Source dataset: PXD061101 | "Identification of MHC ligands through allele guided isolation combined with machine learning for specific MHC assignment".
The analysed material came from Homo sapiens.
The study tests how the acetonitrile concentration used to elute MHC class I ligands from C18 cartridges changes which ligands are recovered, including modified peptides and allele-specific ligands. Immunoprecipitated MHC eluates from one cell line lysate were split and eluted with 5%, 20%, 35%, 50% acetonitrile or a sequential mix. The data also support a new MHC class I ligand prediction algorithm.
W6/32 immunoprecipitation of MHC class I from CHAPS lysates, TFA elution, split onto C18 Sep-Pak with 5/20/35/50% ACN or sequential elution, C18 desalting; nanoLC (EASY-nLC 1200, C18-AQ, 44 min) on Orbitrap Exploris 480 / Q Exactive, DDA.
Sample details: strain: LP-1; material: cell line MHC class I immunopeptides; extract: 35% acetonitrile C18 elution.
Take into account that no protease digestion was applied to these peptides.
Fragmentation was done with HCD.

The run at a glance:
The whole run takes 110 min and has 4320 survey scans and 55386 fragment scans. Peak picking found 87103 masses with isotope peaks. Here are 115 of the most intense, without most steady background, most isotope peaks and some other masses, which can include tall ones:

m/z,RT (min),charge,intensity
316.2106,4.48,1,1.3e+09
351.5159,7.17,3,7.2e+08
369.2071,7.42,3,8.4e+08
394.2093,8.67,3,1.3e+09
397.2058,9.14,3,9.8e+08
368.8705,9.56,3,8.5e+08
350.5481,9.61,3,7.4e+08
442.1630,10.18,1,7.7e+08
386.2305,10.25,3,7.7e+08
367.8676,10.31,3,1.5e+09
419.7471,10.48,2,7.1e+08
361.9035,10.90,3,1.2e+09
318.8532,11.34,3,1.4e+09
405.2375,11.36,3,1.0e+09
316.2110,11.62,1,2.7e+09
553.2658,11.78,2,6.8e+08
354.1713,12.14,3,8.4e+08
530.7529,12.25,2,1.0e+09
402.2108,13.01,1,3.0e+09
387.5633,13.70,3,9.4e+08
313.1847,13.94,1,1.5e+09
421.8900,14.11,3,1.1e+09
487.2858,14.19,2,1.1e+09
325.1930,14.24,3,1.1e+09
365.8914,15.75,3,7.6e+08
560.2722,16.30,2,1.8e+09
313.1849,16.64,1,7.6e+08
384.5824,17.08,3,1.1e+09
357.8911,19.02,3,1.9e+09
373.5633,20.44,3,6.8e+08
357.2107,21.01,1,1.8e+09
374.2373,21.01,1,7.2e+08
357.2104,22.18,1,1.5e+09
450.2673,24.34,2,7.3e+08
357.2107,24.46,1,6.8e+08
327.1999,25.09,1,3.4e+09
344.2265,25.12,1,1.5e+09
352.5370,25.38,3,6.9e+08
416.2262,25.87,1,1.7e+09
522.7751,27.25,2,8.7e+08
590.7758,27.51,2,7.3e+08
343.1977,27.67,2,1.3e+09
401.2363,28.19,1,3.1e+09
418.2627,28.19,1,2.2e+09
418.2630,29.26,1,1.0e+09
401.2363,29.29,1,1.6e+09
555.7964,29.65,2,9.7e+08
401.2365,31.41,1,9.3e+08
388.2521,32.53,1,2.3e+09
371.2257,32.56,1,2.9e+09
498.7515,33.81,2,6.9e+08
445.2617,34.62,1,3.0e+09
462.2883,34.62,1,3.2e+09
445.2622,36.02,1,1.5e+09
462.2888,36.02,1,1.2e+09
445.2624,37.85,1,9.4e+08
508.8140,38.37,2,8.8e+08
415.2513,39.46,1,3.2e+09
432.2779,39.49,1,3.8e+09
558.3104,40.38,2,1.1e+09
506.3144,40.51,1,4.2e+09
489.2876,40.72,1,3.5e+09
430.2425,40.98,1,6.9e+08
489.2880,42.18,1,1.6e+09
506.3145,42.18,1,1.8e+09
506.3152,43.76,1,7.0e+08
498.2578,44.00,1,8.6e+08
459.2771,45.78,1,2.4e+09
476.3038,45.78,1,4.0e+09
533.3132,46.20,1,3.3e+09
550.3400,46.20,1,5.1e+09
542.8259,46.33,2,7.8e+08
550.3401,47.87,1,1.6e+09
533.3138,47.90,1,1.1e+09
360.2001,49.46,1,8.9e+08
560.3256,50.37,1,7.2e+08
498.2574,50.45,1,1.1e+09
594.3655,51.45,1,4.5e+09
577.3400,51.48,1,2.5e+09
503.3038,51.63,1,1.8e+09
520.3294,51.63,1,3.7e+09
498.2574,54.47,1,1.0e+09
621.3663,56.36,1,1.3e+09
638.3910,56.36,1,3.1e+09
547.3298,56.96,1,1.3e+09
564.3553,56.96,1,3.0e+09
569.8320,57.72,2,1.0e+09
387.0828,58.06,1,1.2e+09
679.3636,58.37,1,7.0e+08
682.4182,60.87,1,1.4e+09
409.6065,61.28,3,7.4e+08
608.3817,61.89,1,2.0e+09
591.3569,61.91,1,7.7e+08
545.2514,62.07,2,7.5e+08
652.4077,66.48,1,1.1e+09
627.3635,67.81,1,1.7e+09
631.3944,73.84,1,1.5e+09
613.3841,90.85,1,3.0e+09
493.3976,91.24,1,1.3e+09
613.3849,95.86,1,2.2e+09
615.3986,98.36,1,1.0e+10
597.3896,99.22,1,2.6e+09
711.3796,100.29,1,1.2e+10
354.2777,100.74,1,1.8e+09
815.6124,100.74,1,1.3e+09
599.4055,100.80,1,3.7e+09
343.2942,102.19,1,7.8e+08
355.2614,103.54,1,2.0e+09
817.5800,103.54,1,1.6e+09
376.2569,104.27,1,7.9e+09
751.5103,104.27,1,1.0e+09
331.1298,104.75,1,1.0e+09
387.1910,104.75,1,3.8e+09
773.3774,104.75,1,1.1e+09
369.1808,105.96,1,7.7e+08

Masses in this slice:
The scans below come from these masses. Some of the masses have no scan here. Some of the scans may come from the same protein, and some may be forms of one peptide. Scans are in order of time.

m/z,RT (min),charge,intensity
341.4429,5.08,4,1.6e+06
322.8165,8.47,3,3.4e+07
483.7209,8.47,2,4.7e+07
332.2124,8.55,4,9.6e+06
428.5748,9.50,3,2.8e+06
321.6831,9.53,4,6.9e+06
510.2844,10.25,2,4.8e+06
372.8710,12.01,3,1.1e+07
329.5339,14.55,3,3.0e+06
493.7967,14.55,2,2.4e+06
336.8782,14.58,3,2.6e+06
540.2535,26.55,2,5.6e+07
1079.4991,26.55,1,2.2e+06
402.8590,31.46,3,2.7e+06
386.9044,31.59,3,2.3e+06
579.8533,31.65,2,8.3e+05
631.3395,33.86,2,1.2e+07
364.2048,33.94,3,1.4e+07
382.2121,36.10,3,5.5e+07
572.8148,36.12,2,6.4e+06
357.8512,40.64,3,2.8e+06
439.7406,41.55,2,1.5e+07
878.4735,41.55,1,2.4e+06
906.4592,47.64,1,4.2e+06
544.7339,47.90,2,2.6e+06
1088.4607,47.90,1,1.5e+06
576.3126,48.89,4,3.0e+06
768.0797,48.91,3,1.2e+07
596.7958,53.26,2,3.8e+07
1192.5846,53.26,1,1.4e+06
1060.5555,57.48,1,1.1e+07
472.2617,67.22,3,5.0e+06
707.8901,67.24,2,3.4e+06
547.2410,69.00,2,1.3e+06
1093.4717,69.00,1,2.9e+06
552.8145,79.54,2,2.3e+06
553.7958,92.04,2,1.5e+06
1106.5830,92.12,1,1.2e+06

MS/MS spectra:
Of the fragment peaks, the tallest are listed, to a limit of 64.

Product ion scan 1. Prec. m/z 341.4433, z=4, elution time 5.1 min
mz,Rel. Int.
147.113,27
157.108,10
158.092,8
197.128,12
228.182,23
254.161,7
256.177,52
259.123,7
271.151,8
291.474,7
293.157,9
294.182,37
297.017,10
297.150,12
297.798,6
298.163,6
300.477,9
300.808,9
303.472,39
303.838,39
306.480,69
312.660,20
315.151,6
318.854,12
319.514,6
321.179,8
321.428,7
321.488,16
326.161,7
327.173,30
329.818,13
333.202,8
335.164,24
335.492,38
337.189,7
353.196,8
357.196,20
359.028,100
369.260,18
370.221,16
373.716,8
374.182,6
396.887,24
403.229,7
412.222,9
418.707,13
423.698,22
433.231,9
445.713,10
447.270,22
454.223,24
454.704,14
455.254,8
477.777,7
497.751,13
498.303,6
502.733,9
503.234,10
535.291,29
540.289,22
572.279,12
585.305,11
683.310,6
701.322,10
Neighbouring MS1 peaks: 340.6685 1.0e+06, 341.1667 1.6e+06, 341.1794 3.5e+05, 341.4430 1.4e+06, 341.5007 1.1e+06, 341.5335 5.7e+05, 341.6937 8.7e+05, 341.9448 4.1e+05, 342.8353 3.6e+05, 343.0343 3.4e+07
Annotation: 256.177 [b2], 294.182 [y2], 535.291 [b9++], 147.113 [y1], 228.182 [a2], 357.196 [b9+++], 369.260 [b3], 497.751 [y8++], 318.854 [b8+++], 433.231 [y7++], 477.777 [b8++], 337.189 [precursor-NH3++++], 498.303 [b4]
Potential peptides:
* RVLEKRGDDFK | 95%
Source protein: UBX domain-containing protein 4 (UBXN4, Q92575)

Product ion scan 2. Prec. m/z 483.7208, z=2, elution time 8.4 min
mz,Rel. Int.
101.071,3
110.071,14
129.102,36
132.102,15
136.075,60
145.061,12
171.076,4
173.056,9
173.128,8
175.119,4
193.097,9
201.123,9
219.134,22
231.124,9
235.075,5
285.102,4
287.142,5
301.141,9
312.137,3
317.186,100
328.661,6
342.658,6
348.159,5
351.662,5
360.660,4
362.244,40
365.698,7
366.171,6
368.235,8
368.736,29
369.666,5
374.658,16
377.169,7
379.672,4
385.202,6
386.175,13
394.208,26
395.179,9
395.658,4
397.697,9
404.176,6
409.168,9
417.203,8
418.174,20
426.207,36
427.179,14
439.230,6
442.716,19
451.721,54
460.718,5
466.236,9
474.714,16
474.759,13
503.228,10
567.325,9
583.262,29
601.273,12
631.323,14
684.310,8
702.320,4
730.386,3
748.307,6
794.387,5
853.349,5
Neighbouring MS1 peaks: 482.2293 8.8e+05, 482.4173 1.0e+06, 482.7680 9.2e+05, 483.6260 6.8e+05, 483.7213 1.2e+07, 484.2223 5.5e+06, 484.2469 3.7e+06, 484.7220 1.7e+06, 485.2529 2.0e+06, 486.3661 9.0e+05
Annotation: 136.075 [imm Y], 451.721 [precursor-CH4SO++], 426.207 [y7++], 583.262 [b5-H2O], 394.208 [y7-CH4SO++], 219.134 [y2], 418.174 [b7++], 374.658 [b6++], 474.714 [precursor-H2O++], 132.102 [y1], 631.323 [y5], 110.071 [imm H], 145.061 [a2], 601.273 [b5], 503.228 [y4], 409.168 [b7-H2O++], 173.056 [b2], 201.123 [y2-H2O], 397.697 [y6++], 301.141 [b5++], 567.325 [y5-CH4SO], 417.203 [y7-H2O++], 684.310 [b6-CH4SO], 365.698 [y6-CH4SO++], 748.307 [b6], 366.171 [y3], 439.230 [y4-CH4SO], 235.075 [internal-M[Oxidation]S], 348.159 [y3-H2O], 794.387 [y6], 285.102 [internal-HM[Oxidation]], 730.386 [y6-CH4SO]
Potential peptides:
* DGYKHM[Oxidation]SL | 99%
Source protein: Alpha-galactosidase A (GLA, P06280)

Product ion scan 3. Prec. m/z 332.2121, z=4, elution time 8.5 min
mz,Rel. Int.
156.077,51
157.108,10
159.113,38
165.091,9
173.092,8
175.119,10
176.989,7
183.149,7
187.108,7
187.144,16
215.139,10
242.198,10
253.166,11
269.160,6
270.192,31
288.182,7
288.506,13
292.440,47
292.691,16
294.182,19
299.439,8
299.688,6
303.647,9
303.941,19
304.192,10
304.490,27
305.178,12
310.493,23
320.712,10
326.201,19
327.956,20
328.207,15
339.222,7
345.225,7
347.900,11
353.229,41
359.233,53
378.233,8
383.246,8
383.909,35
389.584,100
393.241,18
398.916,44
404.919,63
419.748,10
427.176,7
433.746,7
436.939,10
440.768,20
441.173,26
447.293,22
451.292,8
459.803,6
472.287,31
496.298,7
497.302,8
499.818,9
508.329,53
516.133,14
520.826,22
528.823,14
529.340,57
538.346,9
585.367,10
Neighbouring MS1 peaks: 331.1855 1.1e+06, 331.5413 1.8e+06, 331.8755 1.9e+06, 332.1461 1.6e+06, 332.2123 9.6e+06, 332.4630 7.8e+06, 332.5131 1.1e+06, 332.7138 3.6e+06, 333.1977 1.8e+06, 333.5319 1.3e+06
Annotation: 529.340 [b8++], 359.233 [b5++], 398.916 [b9+++], 353.229 [b8+++], 270.192 [b2], 520.826 [b8-NH3++], 447.293 [y7++], 327.956 [precursor-NH3++++], 328.207 [precursor-NH3++++ M+1], 528.823 [y8++], 253.166 [b2-NH3], 585.367 [y9++], 242.198 [a2], 538.346 [y4], 451.292 [b7++], 383.246 [y6++], 269.160 [y2]
Potential peptides:
* RLYKRALRHL | 99%
Source protein: NADH dehydrogenase [ubiquinone] 1 beta subcomplex subunit 9 (NDUFB9, Q9Y6M9)

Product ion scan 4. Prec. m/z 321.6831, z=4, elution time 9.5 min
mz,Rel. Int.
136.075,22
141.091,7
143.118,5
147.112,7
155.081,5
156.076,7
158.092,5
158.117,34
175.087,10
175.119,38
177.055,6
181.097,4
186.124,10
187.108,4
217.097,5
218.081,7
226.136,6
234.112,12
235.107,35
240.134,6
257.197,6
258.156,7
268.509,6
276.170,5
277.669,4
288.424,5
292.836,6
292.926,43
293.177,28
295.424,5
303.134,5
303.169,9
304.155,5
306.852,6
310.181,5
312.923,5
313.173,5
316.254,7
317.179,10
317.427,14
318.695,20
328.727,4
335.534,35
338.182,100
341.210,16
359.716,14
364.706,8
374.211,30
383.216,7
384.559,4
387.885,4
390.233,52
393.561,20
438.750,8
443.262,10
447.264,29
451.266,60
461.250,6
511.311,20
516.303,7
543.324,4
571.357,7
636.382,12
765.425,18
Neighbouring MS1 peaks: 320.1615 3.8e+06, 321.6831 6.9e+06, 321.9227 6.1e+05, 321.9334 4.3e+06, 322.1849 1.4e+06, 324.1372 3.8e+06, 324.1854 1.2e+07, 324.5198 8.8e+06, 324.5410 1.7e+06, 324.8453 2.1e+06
Annotation: 338.182 [y2], 451.266 [y3], 390.233 [y9+++], 292.926 [y9++++], 175.119 [y1], 235.107 [a2], 374.211 [y6-H2O++], 447.264 [y7++], 293.177 [y9++++ M+1], 136.075 [imm Y], 318.695 [y5++], 511.311 [y8++], 765.425 [y6], 341.210 [y8+++], 317.427 [precursor-NH3++++], 636.382 [y5], 443.262 [internal-KKEG], 317.179 [precursor-H2O++++], 186.124 [internal-GK], 438.750 [y7-NH3++], 383.216 [y6++], 226.136 [y3++], 257.197 [internal-KK], 158.092 [y1-NH3], 310.181 [y5-NH3++], 276.170 [internal-FK]
Potential peptides:
* DFKKEGKIYR | 99%
Source protein: UBX domain-containing protein 4 (UBXN4, Q92575)

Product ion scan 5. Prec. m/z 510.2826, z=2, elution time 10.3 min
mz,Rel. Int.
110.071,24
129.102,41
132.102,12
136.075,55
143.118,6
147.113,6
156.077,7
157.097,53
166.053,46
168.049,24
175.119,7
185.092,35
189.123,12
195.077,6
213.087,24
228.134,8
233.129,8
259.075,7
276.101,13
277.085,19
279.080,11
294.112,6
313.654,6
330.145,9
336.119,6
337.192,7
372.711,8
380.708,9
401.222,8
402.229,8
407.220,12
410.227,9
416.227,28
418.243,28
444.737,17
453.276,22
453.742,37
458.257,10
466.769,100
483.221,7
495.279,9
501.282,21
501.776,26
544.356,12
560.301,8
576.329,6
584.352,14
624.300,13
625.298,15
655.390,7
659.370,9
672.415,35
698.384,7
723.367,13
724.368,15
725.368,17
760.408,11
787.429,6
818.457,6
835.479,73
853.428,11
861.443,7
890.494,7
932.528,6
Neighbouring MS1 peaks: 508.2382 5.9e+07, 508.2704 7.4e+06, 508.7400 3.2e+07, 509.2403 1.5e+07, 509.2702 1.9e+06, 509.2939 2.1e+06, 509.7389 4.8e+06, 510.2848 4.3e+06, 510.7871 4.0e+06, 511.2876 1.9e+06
Annotation: 466.769 [y8++], 835.479 [y7], 136.075 [imm Y], 157.097 [a2], 185.092 [b2], 672.415 [y6], 416.227 [b7++], 418.243 [y7++], 501.776 [precursor-NH3++], 501.282 [precursor-H2O++], 444.737 [b8++], 189.123 [y2], 544.356 [y5], 407.220 [b7-H2O++], 132.102 [y1], 760.408 [b6], 458.257 [y8-NH3++], 330.145 [b3-H2O], 380.708 [b6++], 655.390 [y6-NH3], 932.528 [y8], 818.457 [y7-NH3], 576.329 [internal-YQRK]
Potential peptides:
* SPYQRKAGL | 90%
Source protein: Importin-4 (IPO4, Q8TEX9)

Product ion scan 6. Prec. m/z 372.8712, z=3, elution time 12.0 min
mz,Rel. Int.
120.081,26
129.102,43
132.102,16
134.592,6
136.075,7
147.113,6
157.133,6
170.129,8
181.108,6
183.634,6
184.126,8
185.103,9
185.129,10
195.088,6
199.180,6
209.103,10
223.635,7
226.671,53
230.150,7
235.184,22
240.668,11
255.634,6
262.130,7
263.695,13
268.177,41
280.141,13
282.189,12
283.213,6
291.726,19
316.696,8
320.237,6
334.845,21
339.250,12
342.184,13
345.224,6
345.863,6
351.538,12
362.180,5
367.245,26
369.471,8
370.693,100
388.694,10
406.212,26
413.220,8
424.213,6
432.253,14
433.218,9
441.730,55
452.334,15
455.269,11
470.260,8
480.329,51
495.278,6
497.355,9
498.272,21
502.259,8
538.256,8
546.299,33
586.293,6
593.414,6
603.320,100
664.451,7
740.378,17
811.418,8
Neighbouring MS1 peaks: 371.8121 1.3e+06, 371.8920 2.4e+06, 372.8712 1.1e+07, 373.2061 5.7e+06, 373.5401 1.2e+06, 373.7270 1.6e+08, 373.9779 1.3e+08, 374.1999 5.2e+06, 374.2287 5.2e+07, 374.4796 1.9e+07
Annotation: 120.081 [imm F], 132.102 [y1], 351.538 [precursor-CH4SO+++], 538.256 [b4]
Potential peptides:
* M[Oxidation]PRHFATKL | 50%
* none of these | 50%
Source protein: Beta-1,4-galactosyltransferase 5 (B4GALT5, O43286), if the peptide is right

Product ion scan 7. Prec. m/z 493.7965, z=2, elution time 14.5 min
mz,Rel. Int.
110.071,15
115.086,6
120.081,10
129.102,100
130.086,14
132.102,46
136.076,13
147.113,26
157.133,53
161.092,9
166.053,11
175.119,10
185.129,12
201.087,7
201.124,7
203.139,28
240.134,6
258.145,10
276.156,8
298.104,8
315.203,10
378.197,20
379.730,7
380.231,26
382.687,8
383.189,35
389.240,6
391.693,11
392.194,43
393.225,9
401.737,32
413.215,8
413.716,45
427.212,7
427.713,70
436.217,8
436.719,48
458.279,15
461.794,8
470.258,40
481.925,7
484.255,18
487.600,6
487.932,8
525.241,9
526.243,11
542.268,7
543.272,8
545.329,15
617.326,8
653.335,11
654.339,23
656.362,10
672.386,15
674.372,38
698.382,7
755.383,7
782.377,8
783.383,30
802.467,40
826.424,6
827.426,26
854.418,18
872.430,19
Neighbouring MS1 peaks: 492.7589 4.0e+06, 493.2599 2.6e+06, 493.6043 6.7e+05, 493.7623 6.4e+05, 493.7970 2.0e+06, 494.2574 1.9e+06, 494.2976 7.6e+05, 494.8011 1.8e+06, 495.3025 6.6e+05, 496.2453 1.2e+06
Annotation: 129.102 [y1-H2O], 157.133 [a2], 802.467 [y7], 674.372 [y6], 401.737 [y7++], 147.113 [y1], 545.329 [y5], 458.279 [y8++], 130.086 [y1-NH3], 185.129 [b2], 258.145 [y2-H2O], 656.362 [y6-H2O], 393.225 [y7-NH3++], 276.156 [y2], 389.240 [y3]
Potential peptides:
* ALKEGVLEK | 99%
Source protein: Pleckstrin homology-like domain family A member 1 (PHLDA1, Q8WV24)

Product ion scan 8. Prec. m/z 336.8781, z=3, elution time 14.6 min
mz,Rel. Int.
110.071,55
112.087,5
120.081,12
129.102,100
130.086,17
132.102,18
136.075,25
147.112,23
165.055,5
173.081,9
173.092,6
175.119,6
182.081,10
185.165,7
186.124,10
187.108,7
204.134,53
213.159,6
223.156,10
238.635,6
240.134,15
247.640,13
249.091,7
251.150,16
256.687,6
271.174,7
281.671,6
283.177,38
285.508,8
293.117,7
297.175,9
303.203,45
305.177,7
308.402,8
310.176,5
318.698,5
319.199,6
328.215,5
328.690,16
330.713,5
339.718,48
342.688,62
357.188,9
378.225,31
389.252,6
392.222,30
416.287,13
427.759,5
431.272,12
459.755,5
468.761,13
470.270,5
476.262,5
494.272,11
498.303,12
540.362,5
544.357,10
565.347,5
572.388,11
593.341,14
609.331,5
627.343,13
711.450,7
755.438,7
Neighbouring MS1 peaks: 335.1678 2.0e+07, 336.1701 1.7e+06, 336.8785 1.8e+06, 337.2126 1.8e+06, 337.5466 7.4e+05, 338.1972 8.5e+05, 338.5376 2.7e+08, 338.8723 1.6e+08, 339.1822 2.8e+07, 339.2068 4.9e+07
Annotation: 129.102 [y1-H2O], 110.071 [imm H], 204.134 [y2], 303.203 [y3], 147.112 [y1], 130.086 [y1-NH3], 251.150 [b2], 593.341 [b5], 416.287 [y4], 247.640 [b4++], 494.272 [b4], 186.124 [y2-H2O], 223.156 [a2], 297.175 [b5++], 187.108 [y2-NH3], 238.635 [b4-H2O++], 476.262 [b4-H2O], 565.347 [a5]
Potential peptides:
* HLKDVIVGK | 99%
Source protein: Vacuolar protein sorting-associated protein 26A (VPS26A, O75436) (or a close relative)

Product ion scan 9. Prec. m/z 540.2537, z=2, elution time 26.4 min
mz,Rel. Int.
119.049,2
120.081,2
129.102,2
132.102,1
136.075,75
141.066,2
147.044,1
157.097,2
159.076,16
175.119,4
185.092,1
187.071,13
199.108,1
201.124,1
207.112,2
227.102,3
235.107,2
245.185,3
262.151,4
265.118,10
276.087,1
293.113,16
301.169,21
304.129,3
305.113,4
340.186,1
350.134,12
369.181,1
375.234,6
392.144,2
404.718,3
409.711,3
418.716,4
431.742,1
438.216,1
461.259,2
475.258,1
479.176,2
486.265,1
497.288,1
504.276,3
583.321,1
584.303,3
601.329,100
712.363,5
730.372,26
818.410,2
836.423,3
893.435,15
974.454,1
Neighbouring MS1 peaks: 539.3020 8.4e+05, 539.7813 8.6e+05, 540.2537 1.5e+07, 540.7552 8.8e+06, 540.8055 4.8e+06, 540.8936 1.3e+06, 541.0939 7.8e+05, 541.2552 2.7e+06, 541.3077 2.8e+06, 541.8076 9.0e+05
Annotation: 601.329 [y5], 136.075 [imm Y], 730.372 [y6], 301.169 [y5++], 159.076 [a2], 293.113 [internal-YE], 893.435 [y7], 187.071 [b2], 350.134 [b3], 265.118 [internal-YE-CO], 375.234 [y3], 712.363 [y6-H2O], 262.151 [y2], 175.119 [y1], 504.276 [y4], 584.303 [y5-NH3], 227.102 [internal-EP], 235.107 [internal-AY], 207.112 [internal-AY-CO], 479.176 [b4], 340.186 [internal-PEI], 438.216 [y7-H2O++], 486.265 [y4-H2O], 583.321 [y5-H2O], 201.124 [internal-IS], 199.108 [internal-EP-CO]
Potential peptides:
* DAYEPEISR | 99%
Source protein: Signal peptidase complex subunit 2 (SPCS2, Q15005)

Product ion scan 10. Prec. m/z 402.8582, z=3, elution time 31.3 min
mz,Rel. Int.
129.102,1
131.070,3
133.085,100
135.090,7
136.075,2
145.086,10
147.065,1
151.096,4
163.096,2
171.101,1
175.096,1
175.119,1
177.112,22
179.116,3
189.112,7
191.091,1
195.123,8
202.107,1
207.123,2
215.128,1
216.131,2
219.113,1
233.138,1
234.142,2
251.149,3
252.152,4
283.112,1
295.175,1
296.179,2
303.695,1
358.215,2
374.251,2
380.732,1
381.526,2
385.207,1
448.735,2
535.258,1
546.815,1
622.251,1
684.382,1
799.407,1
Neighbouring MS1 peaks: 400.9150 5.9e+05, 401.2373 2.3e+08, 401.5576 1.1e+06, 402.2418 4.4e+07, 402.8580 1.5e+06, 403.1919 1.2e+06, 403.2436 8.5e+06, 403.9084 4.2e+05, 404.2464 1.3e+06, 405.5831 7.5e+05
Annotation: 179.116 [y3-NH3++], 448.735 [y7++], 136.075 [imm Y], 374.251 [y3], 381.526 [precursor-CH4SO+++], 799.407 [y6], 283.112 [a2], 175.119 [y1], 622.251 [b5-CH4SO], 684.382 [y5]
Potential peptides:
* M[Oxidation]YPDYFAKR | 90%
Source protein: NADH dehydrogenase [ubiquinone] 1 beta subcomplex subunit 9 (NDUFB9, Q9Y6M9)

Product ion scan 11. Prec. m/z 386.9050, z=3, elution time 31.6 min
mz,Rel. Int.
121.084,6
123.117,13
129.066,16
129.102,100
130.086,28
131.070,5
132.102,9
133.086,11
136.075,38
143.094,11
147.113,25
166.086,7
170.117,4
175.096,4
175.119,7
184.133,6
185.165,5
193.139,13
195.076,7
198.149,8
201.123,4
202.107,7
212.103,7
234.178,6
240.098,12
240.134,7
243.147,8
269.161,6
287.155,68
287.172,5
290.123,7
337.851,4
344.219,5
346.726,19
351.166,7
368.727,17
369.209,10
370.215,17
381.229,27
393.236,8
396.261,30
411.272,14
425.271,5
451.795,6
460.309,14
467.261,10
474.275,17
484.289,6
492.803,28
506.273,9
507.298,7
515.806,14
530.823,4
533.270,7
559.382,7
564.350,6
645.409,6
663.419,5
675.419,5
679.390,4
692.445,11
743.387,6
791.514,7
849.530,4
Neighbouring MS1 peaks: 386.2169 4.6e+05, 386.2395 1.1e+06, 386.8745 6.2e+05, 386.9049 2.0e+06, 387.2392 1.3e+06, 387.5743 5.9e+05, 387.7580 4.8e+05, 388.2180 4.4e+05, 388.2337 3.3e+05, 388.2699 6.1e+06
Annotation: 129.102 [y1-H2O], 136.075 [imm Y], 396.261 [y6++], 130.086 [y1-NH3], 381.229 [precursor-NH3+++], 147.113 [y1], 346.726 [y5++], 368.727 [b6++], 460.309 [y7++], 240.098 [b2], 692.445 [y5], 467.261 [b4], 351.166 [b3-NH3], 791.514 [y6], 212.103 [a2], 451.795 [y7-NH3++], 425.271 [b7++], 675.419 [y5-NH3], 849.530 [b7]
Potential peptides:
* [Gln->pyro-Glu]-QQKVLRLYK | 99%
Source protein: NADH dehydrogenase [ubiquinone] 1 beta subcomplex subunit 9 (NDUFB9, Q9Y6M9)

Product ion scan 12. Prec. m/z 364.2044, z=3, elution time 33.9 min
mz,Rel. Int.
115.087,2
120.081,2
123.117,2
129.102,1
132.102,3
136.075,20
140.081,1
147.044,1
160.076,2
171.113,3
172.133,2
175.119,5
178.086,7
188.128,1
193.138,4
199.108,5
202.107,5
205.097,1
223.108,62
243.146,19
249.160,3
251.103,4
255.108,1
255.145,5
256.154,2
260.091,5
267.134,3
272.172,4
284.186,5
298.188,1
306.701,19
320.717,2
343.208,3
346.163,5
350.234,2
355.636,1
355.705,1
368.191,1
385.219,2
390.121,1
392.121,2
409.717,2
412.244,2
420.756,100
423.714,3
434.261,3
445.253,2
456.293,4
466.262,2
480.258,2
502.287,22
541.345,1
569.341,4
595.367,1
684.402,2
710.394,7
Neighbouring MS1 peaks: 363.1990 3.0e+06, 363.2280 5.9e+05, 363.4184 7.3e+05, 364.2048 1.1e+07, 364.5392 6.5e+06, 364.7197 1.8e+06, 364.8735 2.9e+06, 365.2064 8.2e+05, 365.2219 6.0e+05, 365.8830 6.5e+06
Annotation: 420.756 [y7++], 223.108 [a2], 502.287 [y8++], 136.075 [imm Y], 306.701 [y5++], 243.146 [y6+++], 710.394 [y6-NH3], 175.119 [y1], 255.145 [y2-NH3], 251.103 [b2], 456.293 [y4], 272.172 [y2], 343.208 [y3], 412.244 [y7-NH3++], 385.219 [internal-IDR], 595.367 [y5-NH3], 298.188 [y5-NH3++]
Potential peptides:
* SYIDRLAPR | 98%
Source protein: DNA replication licensing factor MCM7 (MCM7, P33993)

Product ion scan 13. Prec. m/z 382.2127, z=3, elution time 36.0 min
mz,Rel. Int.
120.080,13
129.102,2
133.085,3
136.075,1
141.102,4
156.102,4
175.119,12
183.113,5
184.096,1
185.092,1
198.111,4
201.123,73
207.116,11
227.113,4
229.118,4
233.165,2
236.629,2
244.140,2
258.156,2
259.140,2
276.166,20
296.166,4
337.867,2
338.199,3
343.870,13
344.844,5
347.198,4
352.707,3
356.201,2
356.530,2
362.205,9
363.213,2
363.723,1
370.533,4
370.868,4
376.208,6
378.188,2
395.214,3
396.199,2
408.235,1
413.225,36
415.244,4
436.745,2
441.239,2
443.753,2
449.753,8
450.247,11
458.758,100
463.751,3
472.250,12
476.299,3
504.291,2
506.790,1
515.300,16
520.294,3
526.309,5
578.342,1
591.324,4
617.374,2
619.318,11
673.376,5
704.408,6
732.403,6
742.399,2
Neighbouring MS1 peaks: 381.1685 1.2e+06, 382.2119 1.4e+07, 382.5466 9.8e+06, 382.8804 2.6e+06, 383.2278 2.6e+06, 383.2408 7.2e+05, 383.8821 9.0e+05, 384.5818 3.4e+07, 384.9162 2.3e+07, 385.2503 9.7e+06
Annotation: 458.758 [y7++], 201.123 [a2], 413.225 [y3], 276.166 [y2], 515.300 [y8++], 343.870 [y8+++], 120.080 [imm F], 175.119 [y1], 472.250 [b4], 450.247 [y7-NH3++], 619.318 [b5], 207.116 [y3++], 449.753 [y7-H2O++], 376.208 [precursor-H2O+++], 732.403 [b6], 704.408 [a6], 673.376 [y5], 526.309 [y4], 591.324 [a5], 229.118 [b2], 415.244 [y6++], 198.111 [y3-H2O++], 395.214 [y3-H2O], 236.629 [b4++], 504.291 [internal-LSRF], 258.156 [y2-H2O], 259.140 [y2-NH3], 244.140 [internal-SR], 396.199 [y3-NH3], 506.790 [y8-NH3++]
Potential peptides:
* DLSRFIHTR | 99%
Source protein: Serine/threonine-protein kinase ULK3 (ULK3, Q6PHR2)

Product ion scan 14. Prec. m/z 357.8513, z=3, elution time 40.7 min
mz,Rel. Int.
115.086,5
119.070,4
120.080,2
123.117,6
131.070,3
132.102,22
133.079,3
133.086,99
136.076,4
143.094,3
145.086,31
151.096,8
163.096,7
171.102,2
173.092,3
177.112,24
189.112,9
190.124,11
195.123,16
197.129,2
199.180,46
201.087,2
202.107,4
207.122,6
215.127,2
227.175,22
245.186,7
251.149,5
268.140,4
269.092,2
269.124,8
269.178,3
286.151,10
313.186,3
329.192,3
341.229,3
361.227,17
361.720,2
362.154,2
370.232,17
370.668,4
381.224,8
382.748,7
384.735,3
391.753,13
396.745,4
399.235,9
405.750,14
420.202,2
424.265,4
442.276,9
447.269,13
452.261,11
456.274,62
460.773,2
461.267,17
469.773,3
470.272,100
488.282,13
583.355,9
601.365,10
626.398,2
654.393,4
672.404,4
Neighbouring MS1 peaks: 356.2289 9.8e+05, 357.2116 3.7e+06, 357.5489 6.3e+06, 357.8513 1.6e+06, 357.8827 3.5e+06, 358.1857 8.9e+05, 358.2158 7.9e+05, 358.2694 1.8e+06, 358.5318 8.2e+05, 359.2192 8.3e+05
Annotation: -
Potential peptides: unknown

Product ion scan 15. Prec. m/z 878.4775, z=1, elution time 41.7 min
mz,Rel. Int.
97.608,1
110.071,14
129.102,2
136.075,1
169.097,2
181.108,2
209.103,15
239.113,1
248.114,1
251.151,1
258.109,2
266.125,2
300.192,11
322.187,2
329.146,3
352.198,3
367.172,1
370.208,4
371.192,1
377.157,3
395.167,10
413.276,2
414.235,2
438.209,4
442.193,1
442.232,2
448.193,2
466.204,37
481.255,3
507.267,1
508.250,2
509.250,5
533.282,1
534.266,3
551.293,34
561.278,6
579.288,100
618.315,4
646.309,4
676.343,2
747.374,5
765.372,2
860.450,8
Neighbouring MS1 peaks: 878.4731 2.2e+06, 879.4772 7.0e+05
Annotation: 579.288 [b6], 466.204 [b5], 551.293 [a6], 209.103 [b2], 110.071 [imm H], 300.192 [y3], 395.167 [b4], 561.278 [b6-H2O], 747.374 [b8], 438.209 [a5], 329.146 [internal-AGEA], 377.157 [b4-H2O], 448.193 [b5-H2O], 258.109 [internal-AGE], 181.108 [a2], 169.097 [internal-PA], 676.343 [b7], 266.125 [b3], 413.276 [y4], 371.192 [internal-GEAI], 367.172 [a4]
Potential peptides:
* HAGEAIPAL | 90%
Source protein: Importin-4 (IPO4, Q8TEX9)

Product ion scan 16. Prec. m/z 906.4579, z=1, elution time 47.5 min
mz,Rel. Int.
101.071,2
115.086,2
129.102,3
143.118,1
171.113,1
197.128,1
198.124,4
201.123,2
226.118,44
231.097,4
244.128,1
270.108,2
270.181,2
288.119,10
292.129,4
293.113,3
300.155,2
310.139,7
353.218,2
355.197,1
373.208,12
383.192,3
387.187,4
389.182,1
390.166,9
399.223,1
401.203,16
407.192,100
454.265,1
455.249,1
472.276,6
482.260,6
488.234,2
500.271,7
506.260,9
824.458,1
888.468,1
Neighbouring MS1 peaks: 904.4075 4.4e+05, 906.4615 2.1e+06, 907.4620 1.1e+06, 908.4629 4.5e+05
Annotation: 407.192 [y3], 226.118 [internal-PQ], 401.203 [b4], 373.208 [a4], 288.119 [b3], 506.260 [y4], 310.139 [y2], 500.271 [b5], 482.260 [b5-H2O], 472.276 [a5], 198.124 [internal-PQ-CO], 231.097 [b2], 292.129 [y2-H2O], 383.192 [b4-H2O], 300.155 [internal-EGI], 101.071 [imm Q], 270.181 [internal-GIV], 389.182 [y3-H2O], 143.118 [internal-GI-CO], 171.113 [internal-GI], 399.223 [internal-EGIV], 197.128 [internal-VP]
Potential peptides:
* TEGIVPQY | 99%
Source protein: Importin-4 (IPO4, Q8TEX9)

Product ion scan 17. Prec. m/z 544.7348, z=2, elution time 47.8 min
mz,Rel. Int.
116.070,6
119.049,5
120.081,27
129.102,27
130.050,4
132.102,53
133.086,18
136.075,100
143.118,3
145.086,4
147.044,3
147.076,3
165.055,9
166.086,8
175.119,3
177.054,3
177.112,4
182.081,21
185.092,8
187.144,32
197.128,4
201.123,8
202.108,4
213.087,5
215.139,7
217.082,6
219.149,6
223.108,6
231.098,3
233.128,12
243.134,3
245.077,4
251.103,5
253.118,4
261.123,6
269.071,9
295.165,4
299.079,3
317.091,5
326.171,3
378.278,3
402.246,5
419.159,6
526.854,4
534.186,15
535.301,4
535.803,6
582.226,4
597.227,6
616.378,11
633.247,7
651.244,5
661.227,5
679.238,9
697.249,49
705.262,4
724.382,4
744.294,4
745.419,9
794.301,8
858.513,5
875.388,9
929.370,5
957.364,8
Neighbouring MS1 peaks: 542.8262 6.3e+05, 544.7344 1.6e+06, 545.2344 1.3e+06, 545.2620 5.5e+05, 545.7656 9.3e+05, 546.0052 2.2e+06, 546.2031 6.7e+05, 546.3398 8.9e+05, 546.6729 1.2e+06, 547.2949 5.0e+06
Annotation: 136.075 [imm Y], 132.102 [y1], 697.249 [b6], 534.186 [internal-PSM[Oxidation]SD], 233.128 [a2], 679.238 [b6-H2O], 794.301 [b7], 957.364 [b8], 633.247 [b6-CH4SO], 261.123 [b2], 419.159 [internal-PSM[Oxidation]S], 929.370 [a8], 295.165 [y2], 582.226 [b5]
Potential peptides:
* YPSM[Oxidation]SDPYL | 99%
Source protein: YTH domain-containing family protein 1 (YTHDF1, Q9BYJ9)

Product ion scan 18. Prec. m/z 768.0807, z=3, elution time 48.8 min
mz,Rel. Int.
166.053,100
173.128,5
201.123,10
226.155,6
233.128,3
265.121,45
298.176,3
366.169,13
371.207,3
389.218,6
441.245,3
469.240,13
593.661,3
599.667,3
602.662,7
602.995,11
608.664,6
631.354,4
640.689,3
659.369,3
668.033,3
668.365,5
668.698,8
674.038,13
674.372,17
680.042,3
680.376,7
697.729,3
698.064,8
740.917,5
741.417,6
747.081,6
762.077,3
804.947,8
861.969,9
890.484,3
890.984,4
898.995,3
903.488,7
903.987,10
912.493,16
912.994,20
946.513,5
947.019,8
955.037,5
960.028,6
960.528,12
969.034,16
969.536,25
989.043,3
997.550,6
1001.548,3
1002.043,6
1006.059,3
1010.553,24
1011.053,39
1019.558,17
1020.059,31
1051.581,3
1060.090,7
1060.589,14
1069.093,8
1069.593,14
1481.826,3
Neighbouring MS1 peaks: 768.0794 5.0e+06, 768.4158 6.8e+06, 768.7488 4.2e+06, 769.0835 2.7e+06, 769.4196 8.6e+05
Annotation: 166.053 [y1], 265.121 [y2], 1011.053 [b17-NH3++], 1020.059 [b17++ M+1], 969.536 [b16++ M+1], 1010.553 [b17-H2O++], 912.994 [b15++ M+1], 1019.558 [b17++], 969.034 [b16++], 912.493 [b15++], 1069.593 [b18++ M+1], 1060.589 [b18-H2O++ M+1], 366.169 [y3], 469.240 [b4-NH3], 960.528 [b16-NH3++], 903.987 [b15-NH3++], 201.123 [y2-CH4SO], 861.969 [b14++], 1069.093 [b18++], 804.947 [b13++], 1060.090 [b18-H2O++], 903.488 [b15-H2O++], 389.218 [b3], 960.028 [b16-H2O++], 226.155 [b2], 741.417 [b12++ M+1], 740.917 [b12++], 371.207 [b3-H2O], 762.077 [precursor-H2O+++]
Potential peptides:
* KPYPVRAKITYYQNTLTVM[Oxidation] | 99%
Source protein: Protein ERGIC-53 (LMAN1, P49257)

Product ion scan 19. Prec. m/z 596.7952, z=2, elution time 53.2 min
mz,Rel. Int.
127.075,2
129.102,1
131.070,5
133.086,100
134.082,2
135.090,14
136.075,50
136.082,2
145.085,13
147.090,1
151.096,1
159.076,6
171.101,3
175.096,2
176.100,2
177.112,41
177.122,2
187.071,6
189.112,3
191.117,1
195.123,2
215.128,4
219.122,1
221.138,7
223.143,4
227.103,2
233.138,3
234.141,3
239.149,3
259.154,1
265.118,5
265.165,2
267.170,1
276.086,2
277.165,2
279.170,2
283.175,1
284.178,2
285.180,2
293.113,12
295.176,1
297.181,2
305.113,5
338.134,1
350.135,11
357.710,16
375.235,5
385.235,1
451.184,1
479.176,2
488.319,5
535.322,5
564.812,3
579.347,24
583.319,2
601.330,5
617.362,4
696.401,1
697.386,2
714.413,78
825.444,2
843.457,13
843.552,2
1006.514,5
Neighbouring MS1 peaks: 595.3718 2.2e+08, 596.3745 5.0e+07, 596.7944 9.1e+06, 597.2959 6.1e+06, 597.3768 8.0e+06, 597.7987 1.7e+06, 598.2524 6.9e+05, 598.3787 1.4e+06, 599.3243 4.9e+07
Relative to scan 9, this peptide measures about 113.08 Da heavier. Recurring here: scan 9's b2, b3 and b4. Moved by the same mass, divided by the ion's charge: that scan's y2 to 375.235 (y3 here), y3 to 488.319 (y4 here), y4 to 617.362 (y5 here), y5 to 714.413 (y6 here), y5++ to 357.710 (y6++ here).
Annotation: 714.413 [y6], 136.075 [imm Y], 357.710 [y6++], 843.457 [y7], 350.135 [b3], 187.071 [b2], 159.076 [a2], 488.319 [y4], 1006.514 [y8], 375.235 [y3], 617.362 [y5], 825.444 [y7-H2O], 479.176 [b4], 583.319 [internal-PEISR], 697.386 [y6-NH3], 451.184 [a4], 696.401 [y6-H2O]
Potential peptides:
* DAYEPEISRL | 99%
Source protein: Signal peptidase complex subunit 2 (SPCS2, Q15005)

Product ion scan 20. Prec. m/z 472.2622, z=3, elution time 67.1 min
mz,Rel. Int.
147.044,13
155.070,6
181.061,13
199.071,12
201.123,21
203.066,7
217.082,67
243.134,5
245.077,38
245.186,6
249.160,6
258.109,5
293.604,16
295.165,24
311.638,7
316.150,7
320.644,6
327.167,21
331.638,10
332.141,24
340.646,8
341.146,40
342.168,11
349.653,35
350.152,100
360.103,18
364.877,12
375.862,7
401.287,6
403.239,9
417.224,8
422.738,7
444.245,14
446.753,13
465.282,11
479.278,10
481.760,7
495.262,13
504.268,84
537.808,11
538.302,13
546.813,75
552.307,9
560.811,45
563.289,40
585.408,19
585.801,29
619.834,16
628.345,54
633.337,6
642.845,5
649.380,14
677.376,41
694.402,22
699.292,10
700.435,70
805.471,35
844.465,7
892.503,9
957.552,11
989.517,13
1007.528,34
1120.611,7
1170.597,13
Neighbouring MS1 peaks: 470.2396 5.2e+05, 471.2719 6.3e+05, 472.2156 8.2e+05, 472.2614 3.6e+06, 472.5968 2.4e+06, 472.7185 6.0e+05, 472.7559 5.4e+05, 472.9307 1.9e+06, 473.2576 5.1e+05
Annotation: 504.268 [b8++], 560.811 [b9++], 677.376 [b5], 805.471 [b6], 1007.528 [b8], 295.165 [y2], 649.380 [a5], 444.245 [internal-LKSD], 989.517 [b8-H2O], 446.753 [b7++], 495.262 [b8-H2O++], 403.239 [b6++], 892.503 [b7], 417.224 [b3], 316.150 [internal-SDI], 1120.611 [b9], 633.337 [b10-H2O++]
Potential peptides:
* YPRFLKSDIYL | 99%
Source protein: Regulator of G-protein signaling 1 (RGS1, Q08116)

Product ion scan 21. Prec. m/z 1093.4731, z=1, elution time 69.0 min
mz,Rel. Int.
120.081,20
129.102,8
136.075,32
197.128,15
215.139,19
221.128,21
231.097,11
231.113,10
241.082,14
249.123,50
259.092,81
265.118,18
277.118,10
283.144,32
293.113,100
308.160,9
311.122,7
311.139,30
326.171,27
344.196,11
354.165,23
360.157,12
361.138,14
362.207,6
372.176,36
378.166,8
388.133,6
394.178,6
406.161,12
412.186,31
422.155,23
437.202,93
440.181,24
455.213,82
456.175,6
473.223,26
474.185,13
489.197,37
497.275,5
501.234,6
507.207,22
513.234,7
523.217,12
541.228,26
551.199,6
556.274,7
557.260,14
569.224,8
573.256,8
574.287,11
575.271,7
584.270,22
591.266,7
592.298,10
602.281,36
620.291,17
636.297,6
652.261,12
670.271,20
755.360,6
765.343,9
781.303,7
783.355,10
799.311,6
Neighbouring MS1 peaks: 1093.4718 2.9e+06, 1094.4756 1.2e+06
Annotation: 293.113 [y2-H2O], 455.213 [b4-H2O], 259.092 [b2], 602.281 [b5-H2O], 372.176 [b3], 136.075 [imm Y], 412.186 [internal-TFY], 541.228 [internal-TFYE], 473.223 [b4], 440.181 [internal-FYE], 120.081 [imm F], 620.291 [b5], 474.185 [y3], 231.097 [a2], 344.196 [internal-ITF-H2O], 592.298 [a5], 783.355 [b6], 765.343 [b6-H2O], 311.122 [y2], 456.175 [y3-H2O], 362.207 [internal-ITF], 755.360 [a6], 394.178 [internal-TFY-H2O]
Potential peptides:
* EEITFYEY | 99%
Source protein: Rab proteins geranylgeranyltransferase component A 1 (CHM, P24386)

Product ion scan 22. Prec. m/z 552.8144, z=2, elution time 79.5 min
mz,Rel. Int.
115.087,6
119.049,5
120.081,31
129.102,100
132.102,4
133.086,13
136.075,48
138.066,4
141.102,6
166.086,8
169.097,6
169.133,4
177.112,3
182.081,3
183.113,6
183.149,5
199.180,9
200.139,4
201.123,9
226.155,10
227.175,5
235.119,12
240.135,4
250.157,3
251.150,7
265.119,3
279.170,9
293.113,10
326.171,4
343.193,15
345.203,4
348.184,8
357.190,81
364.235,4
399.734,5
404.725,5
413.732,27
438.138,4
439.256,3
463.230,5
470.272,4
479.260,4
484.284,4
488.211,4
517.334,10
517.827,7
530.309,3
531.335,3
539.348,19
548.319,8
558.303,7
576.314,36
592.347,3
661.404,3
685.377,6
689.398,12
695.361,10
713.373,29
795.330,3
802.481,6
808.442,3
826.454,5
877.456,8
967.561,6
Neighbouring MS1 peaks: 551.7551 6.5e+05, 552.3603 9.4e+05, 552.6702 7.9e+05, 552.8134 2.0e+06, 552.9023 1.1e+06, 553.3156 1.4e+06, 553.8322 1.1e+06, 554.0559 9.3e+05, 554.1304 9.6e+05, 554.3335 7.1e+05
Annotation: 357.190 [b6++], 576.314 [b5], 120.081 [imm F], 713.373 [b6], 413.732 [b7++], 689.398 [internal-PIDLHL], 235.119 [b2], 695.361 [b6-H2O], 199.180 [internal-LL-CO], 279.170 [y2], 348.184 [b6-H2O++], 166.086 [y1], 548.319 [a5], 251.150 [internal-LH], 558.303 [b5-H2O], 967.561 [y8], 685.377 [a6], 227.175 [internal-LL], 826.454 [b7], 463.230 [b4], 404.725 [b7-H2O++], 364.235 [internal-LHL], 326.171 [internal-PID], 479.260 [internal-IDLH], 484.284 [y8++], 470.272 [b8++], 808.442 [b7-H2O], 439.256 [internal-PIDL]
Potential peptides:
* HPIDLHLLF | 99%
Source protein: Vacuolar fusion protein MON1 homolog A (MON1A, Q86VX9)

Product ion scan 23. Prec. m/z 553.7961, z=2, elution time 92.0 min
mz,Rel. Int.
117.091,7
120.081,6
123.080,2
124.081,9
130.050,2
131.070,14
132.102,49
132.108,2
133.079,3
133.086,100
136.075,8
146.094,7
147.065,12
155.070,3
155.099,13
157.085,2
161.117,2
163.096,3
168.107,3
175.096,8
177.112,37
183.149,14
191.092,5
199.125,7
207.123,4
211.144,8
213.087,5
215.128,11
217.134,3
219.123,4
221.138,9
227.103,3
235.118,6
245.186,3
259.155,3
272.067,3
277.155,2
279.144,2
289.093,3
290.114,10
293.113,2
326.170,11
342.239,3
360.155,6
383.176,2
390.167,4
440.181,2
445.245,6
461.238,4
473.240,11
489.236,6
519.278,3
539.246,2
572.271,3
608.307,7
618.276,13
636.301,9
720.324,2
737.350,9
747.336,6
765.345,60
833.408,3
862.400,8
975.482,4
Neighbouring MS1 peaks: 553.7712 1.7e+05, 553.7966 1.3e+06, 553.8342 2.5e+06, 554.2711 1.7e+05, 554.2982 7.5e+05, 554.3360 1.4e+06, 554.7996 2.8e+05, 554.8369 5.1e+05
Annotation: 765.345 [b6], 132.102 [y1], 618.276 [internal-PDLYE], 473.240 [b4], 326.170 [internal-PDL], 636.301 [b5], 737.350 [a6], 862.400 [b7], 136.075 [imm Y], 608.307 [a5], 489.236 [internal-PDLY], 360.155 [b3], 747.336 [b6-H2O], 445.245 [a4], 120.081 [imm F], 390.167 [internal-YEP], 975.482 [b8], 342.239 [y3], 245.186 [y2], 217.134 [a2]
Potential peptides:
* FPDLYEPIL | 90%
Source protein: Ubiquitin carboxyl-terminal hydrolase 38 (USP38, Q8NB14)

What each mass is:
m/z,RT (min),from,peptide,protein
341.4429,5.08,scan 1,RVLEKRGDDFK,UBXN4
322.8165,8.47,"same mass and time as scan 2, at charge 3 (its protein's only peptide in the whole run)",DGYKHM[Oxidation]SL,GLA (rests on one peptide)
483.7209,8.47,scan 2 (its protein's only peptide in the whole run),DGYKHM[Oxidation]SL,GLA (rests on one peptide)
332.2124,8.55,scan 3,RLYKRALRHL,NDUFB9
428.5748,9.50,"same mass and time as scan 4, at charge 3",DFKKEGKIYR,UBXN4
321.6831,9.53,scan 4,DFKKEGKIYR,UBXN4
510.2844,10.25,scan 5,SPYQRKAGL,IPO4
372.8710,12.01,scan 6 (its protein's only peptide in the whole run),M[Oxidation]PRHFATKL (only a guess),"B4GALT5, if the peptide is right (rests on one peptide)"
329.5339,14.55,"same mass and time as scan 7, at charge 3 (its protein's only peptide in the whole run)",ALKEGVLEK,PHLDA1 (rests on one peptide)
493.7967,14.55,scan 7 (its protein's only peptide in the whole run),ALKEGVLEK,PHLDA1 (rests on one peptide)
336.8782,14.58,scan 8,HLKDVIVGK,VPS26A (or a close relative)
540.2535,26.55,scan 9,DAYEPEISR,SPCS2
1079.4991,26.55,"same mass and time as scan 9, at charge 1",DAYEPEISR,SPCS2
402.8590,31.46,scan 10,M[Oxidation]YPDYFAKR,NDUFB9
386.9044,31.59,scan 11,[Gln->pyro-Glu]-QQKVLRLYK,NDUFB9
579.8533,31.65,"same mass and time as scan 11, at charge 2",[Gln->pyro-Glu]-QQKVLRLYK,NDUFB9
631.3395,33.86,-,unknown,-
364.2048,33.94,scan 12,SYIDRLAPR,MCM7
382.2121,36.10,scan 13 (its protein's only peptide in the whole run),DLSRFIHTR,ULK3 (rests on one peptide)
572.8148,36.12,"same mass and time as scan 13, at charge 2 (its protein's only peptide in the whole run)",DLSRFIHTR,ULK3 (rests on one peptide)
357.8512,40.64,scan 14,unknown,-
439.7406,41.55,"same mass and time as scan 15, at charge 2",HAGEAIPAL,IPO4
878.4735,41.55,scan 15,HAGEAIPAL,IPO4
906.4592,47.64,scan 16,TEGIVPQY,IPO4
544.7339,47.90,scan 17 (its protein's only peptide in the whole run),YPSM[Oxidation]SDPYL,YTHDF1 (rests on one peptide)
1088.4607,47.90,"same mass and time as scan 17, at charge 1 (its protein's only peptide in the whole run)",YPSM[Oxidation]SDPYL,YTHDF1 (rests on one peptide)
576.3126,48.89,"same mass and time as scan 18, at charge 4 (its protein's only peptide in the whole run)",KPYPVRAKITYYQNTLTVM[Oxidation],LMAN1 (rests on one peptide)
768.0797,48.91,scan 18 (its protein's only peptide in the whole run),KPYPVRAKITYYQNTLTVM[Oxidation],LMAN1 (rests on one peptide)
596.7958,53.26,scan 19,DAYEPEISRL,SPCS2
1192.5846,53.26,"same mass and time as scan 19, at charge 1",DAYEPEISRL,SPCS2
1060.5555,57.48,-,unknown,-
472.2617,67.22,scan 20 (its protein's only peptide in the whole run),YPRFLKSDIYL,RGS1 (rests on one peptide)
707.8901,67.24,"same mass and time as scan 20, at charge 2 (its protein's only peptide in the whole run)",YPRFLKSDIYL,RGS1 (rests on one peptide)
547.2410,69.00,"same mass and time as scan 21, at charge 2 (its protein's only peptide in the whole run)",EEITFYEY,CHM (rests on one peptide)
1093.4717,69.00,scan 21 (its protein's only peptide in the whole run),EEITFYEY,CHM (rests on one peptide)
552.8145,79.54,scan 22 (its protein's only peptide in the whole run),HPIDLHLLF,MON1A (rests on one peptide)
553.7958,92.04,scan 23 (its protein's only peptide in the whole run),FPDLYEPIL,USP38 (rests on one peptide)
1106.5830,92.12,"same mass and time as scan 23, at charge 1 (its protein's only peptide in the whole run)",FPDLYEPIL,USP38 (rests on one peptide)

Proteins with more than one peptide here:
- Scans 1 and 4: 2 peptides of UBX domain-containing protein 4 (UBXN4, Q92575). These scans cover residues 469-486 of its 508 residues.
- Scans 3, 10 and 11: 3 peptides of NADH dehydrogenase [ubiquinone] 1 beta subcomplex subunit 9 (NDUFB9, Q9Y6M9). These scans cover residues 13-27 and 114-122 of its 179 residues.
- Scans 5, 15 and 16: 3 peptides of Importin-4 (IPO4, Q8TEX9). These scans cover residues 365-373, 619-626 and 834-842 of its 1081 residues.
- Scans 9 and 19: 2 peptides of Signal peptidase complex subunit 2 (SPCS2, Q15005). These scans cover residues 206-215 of its 226 residues.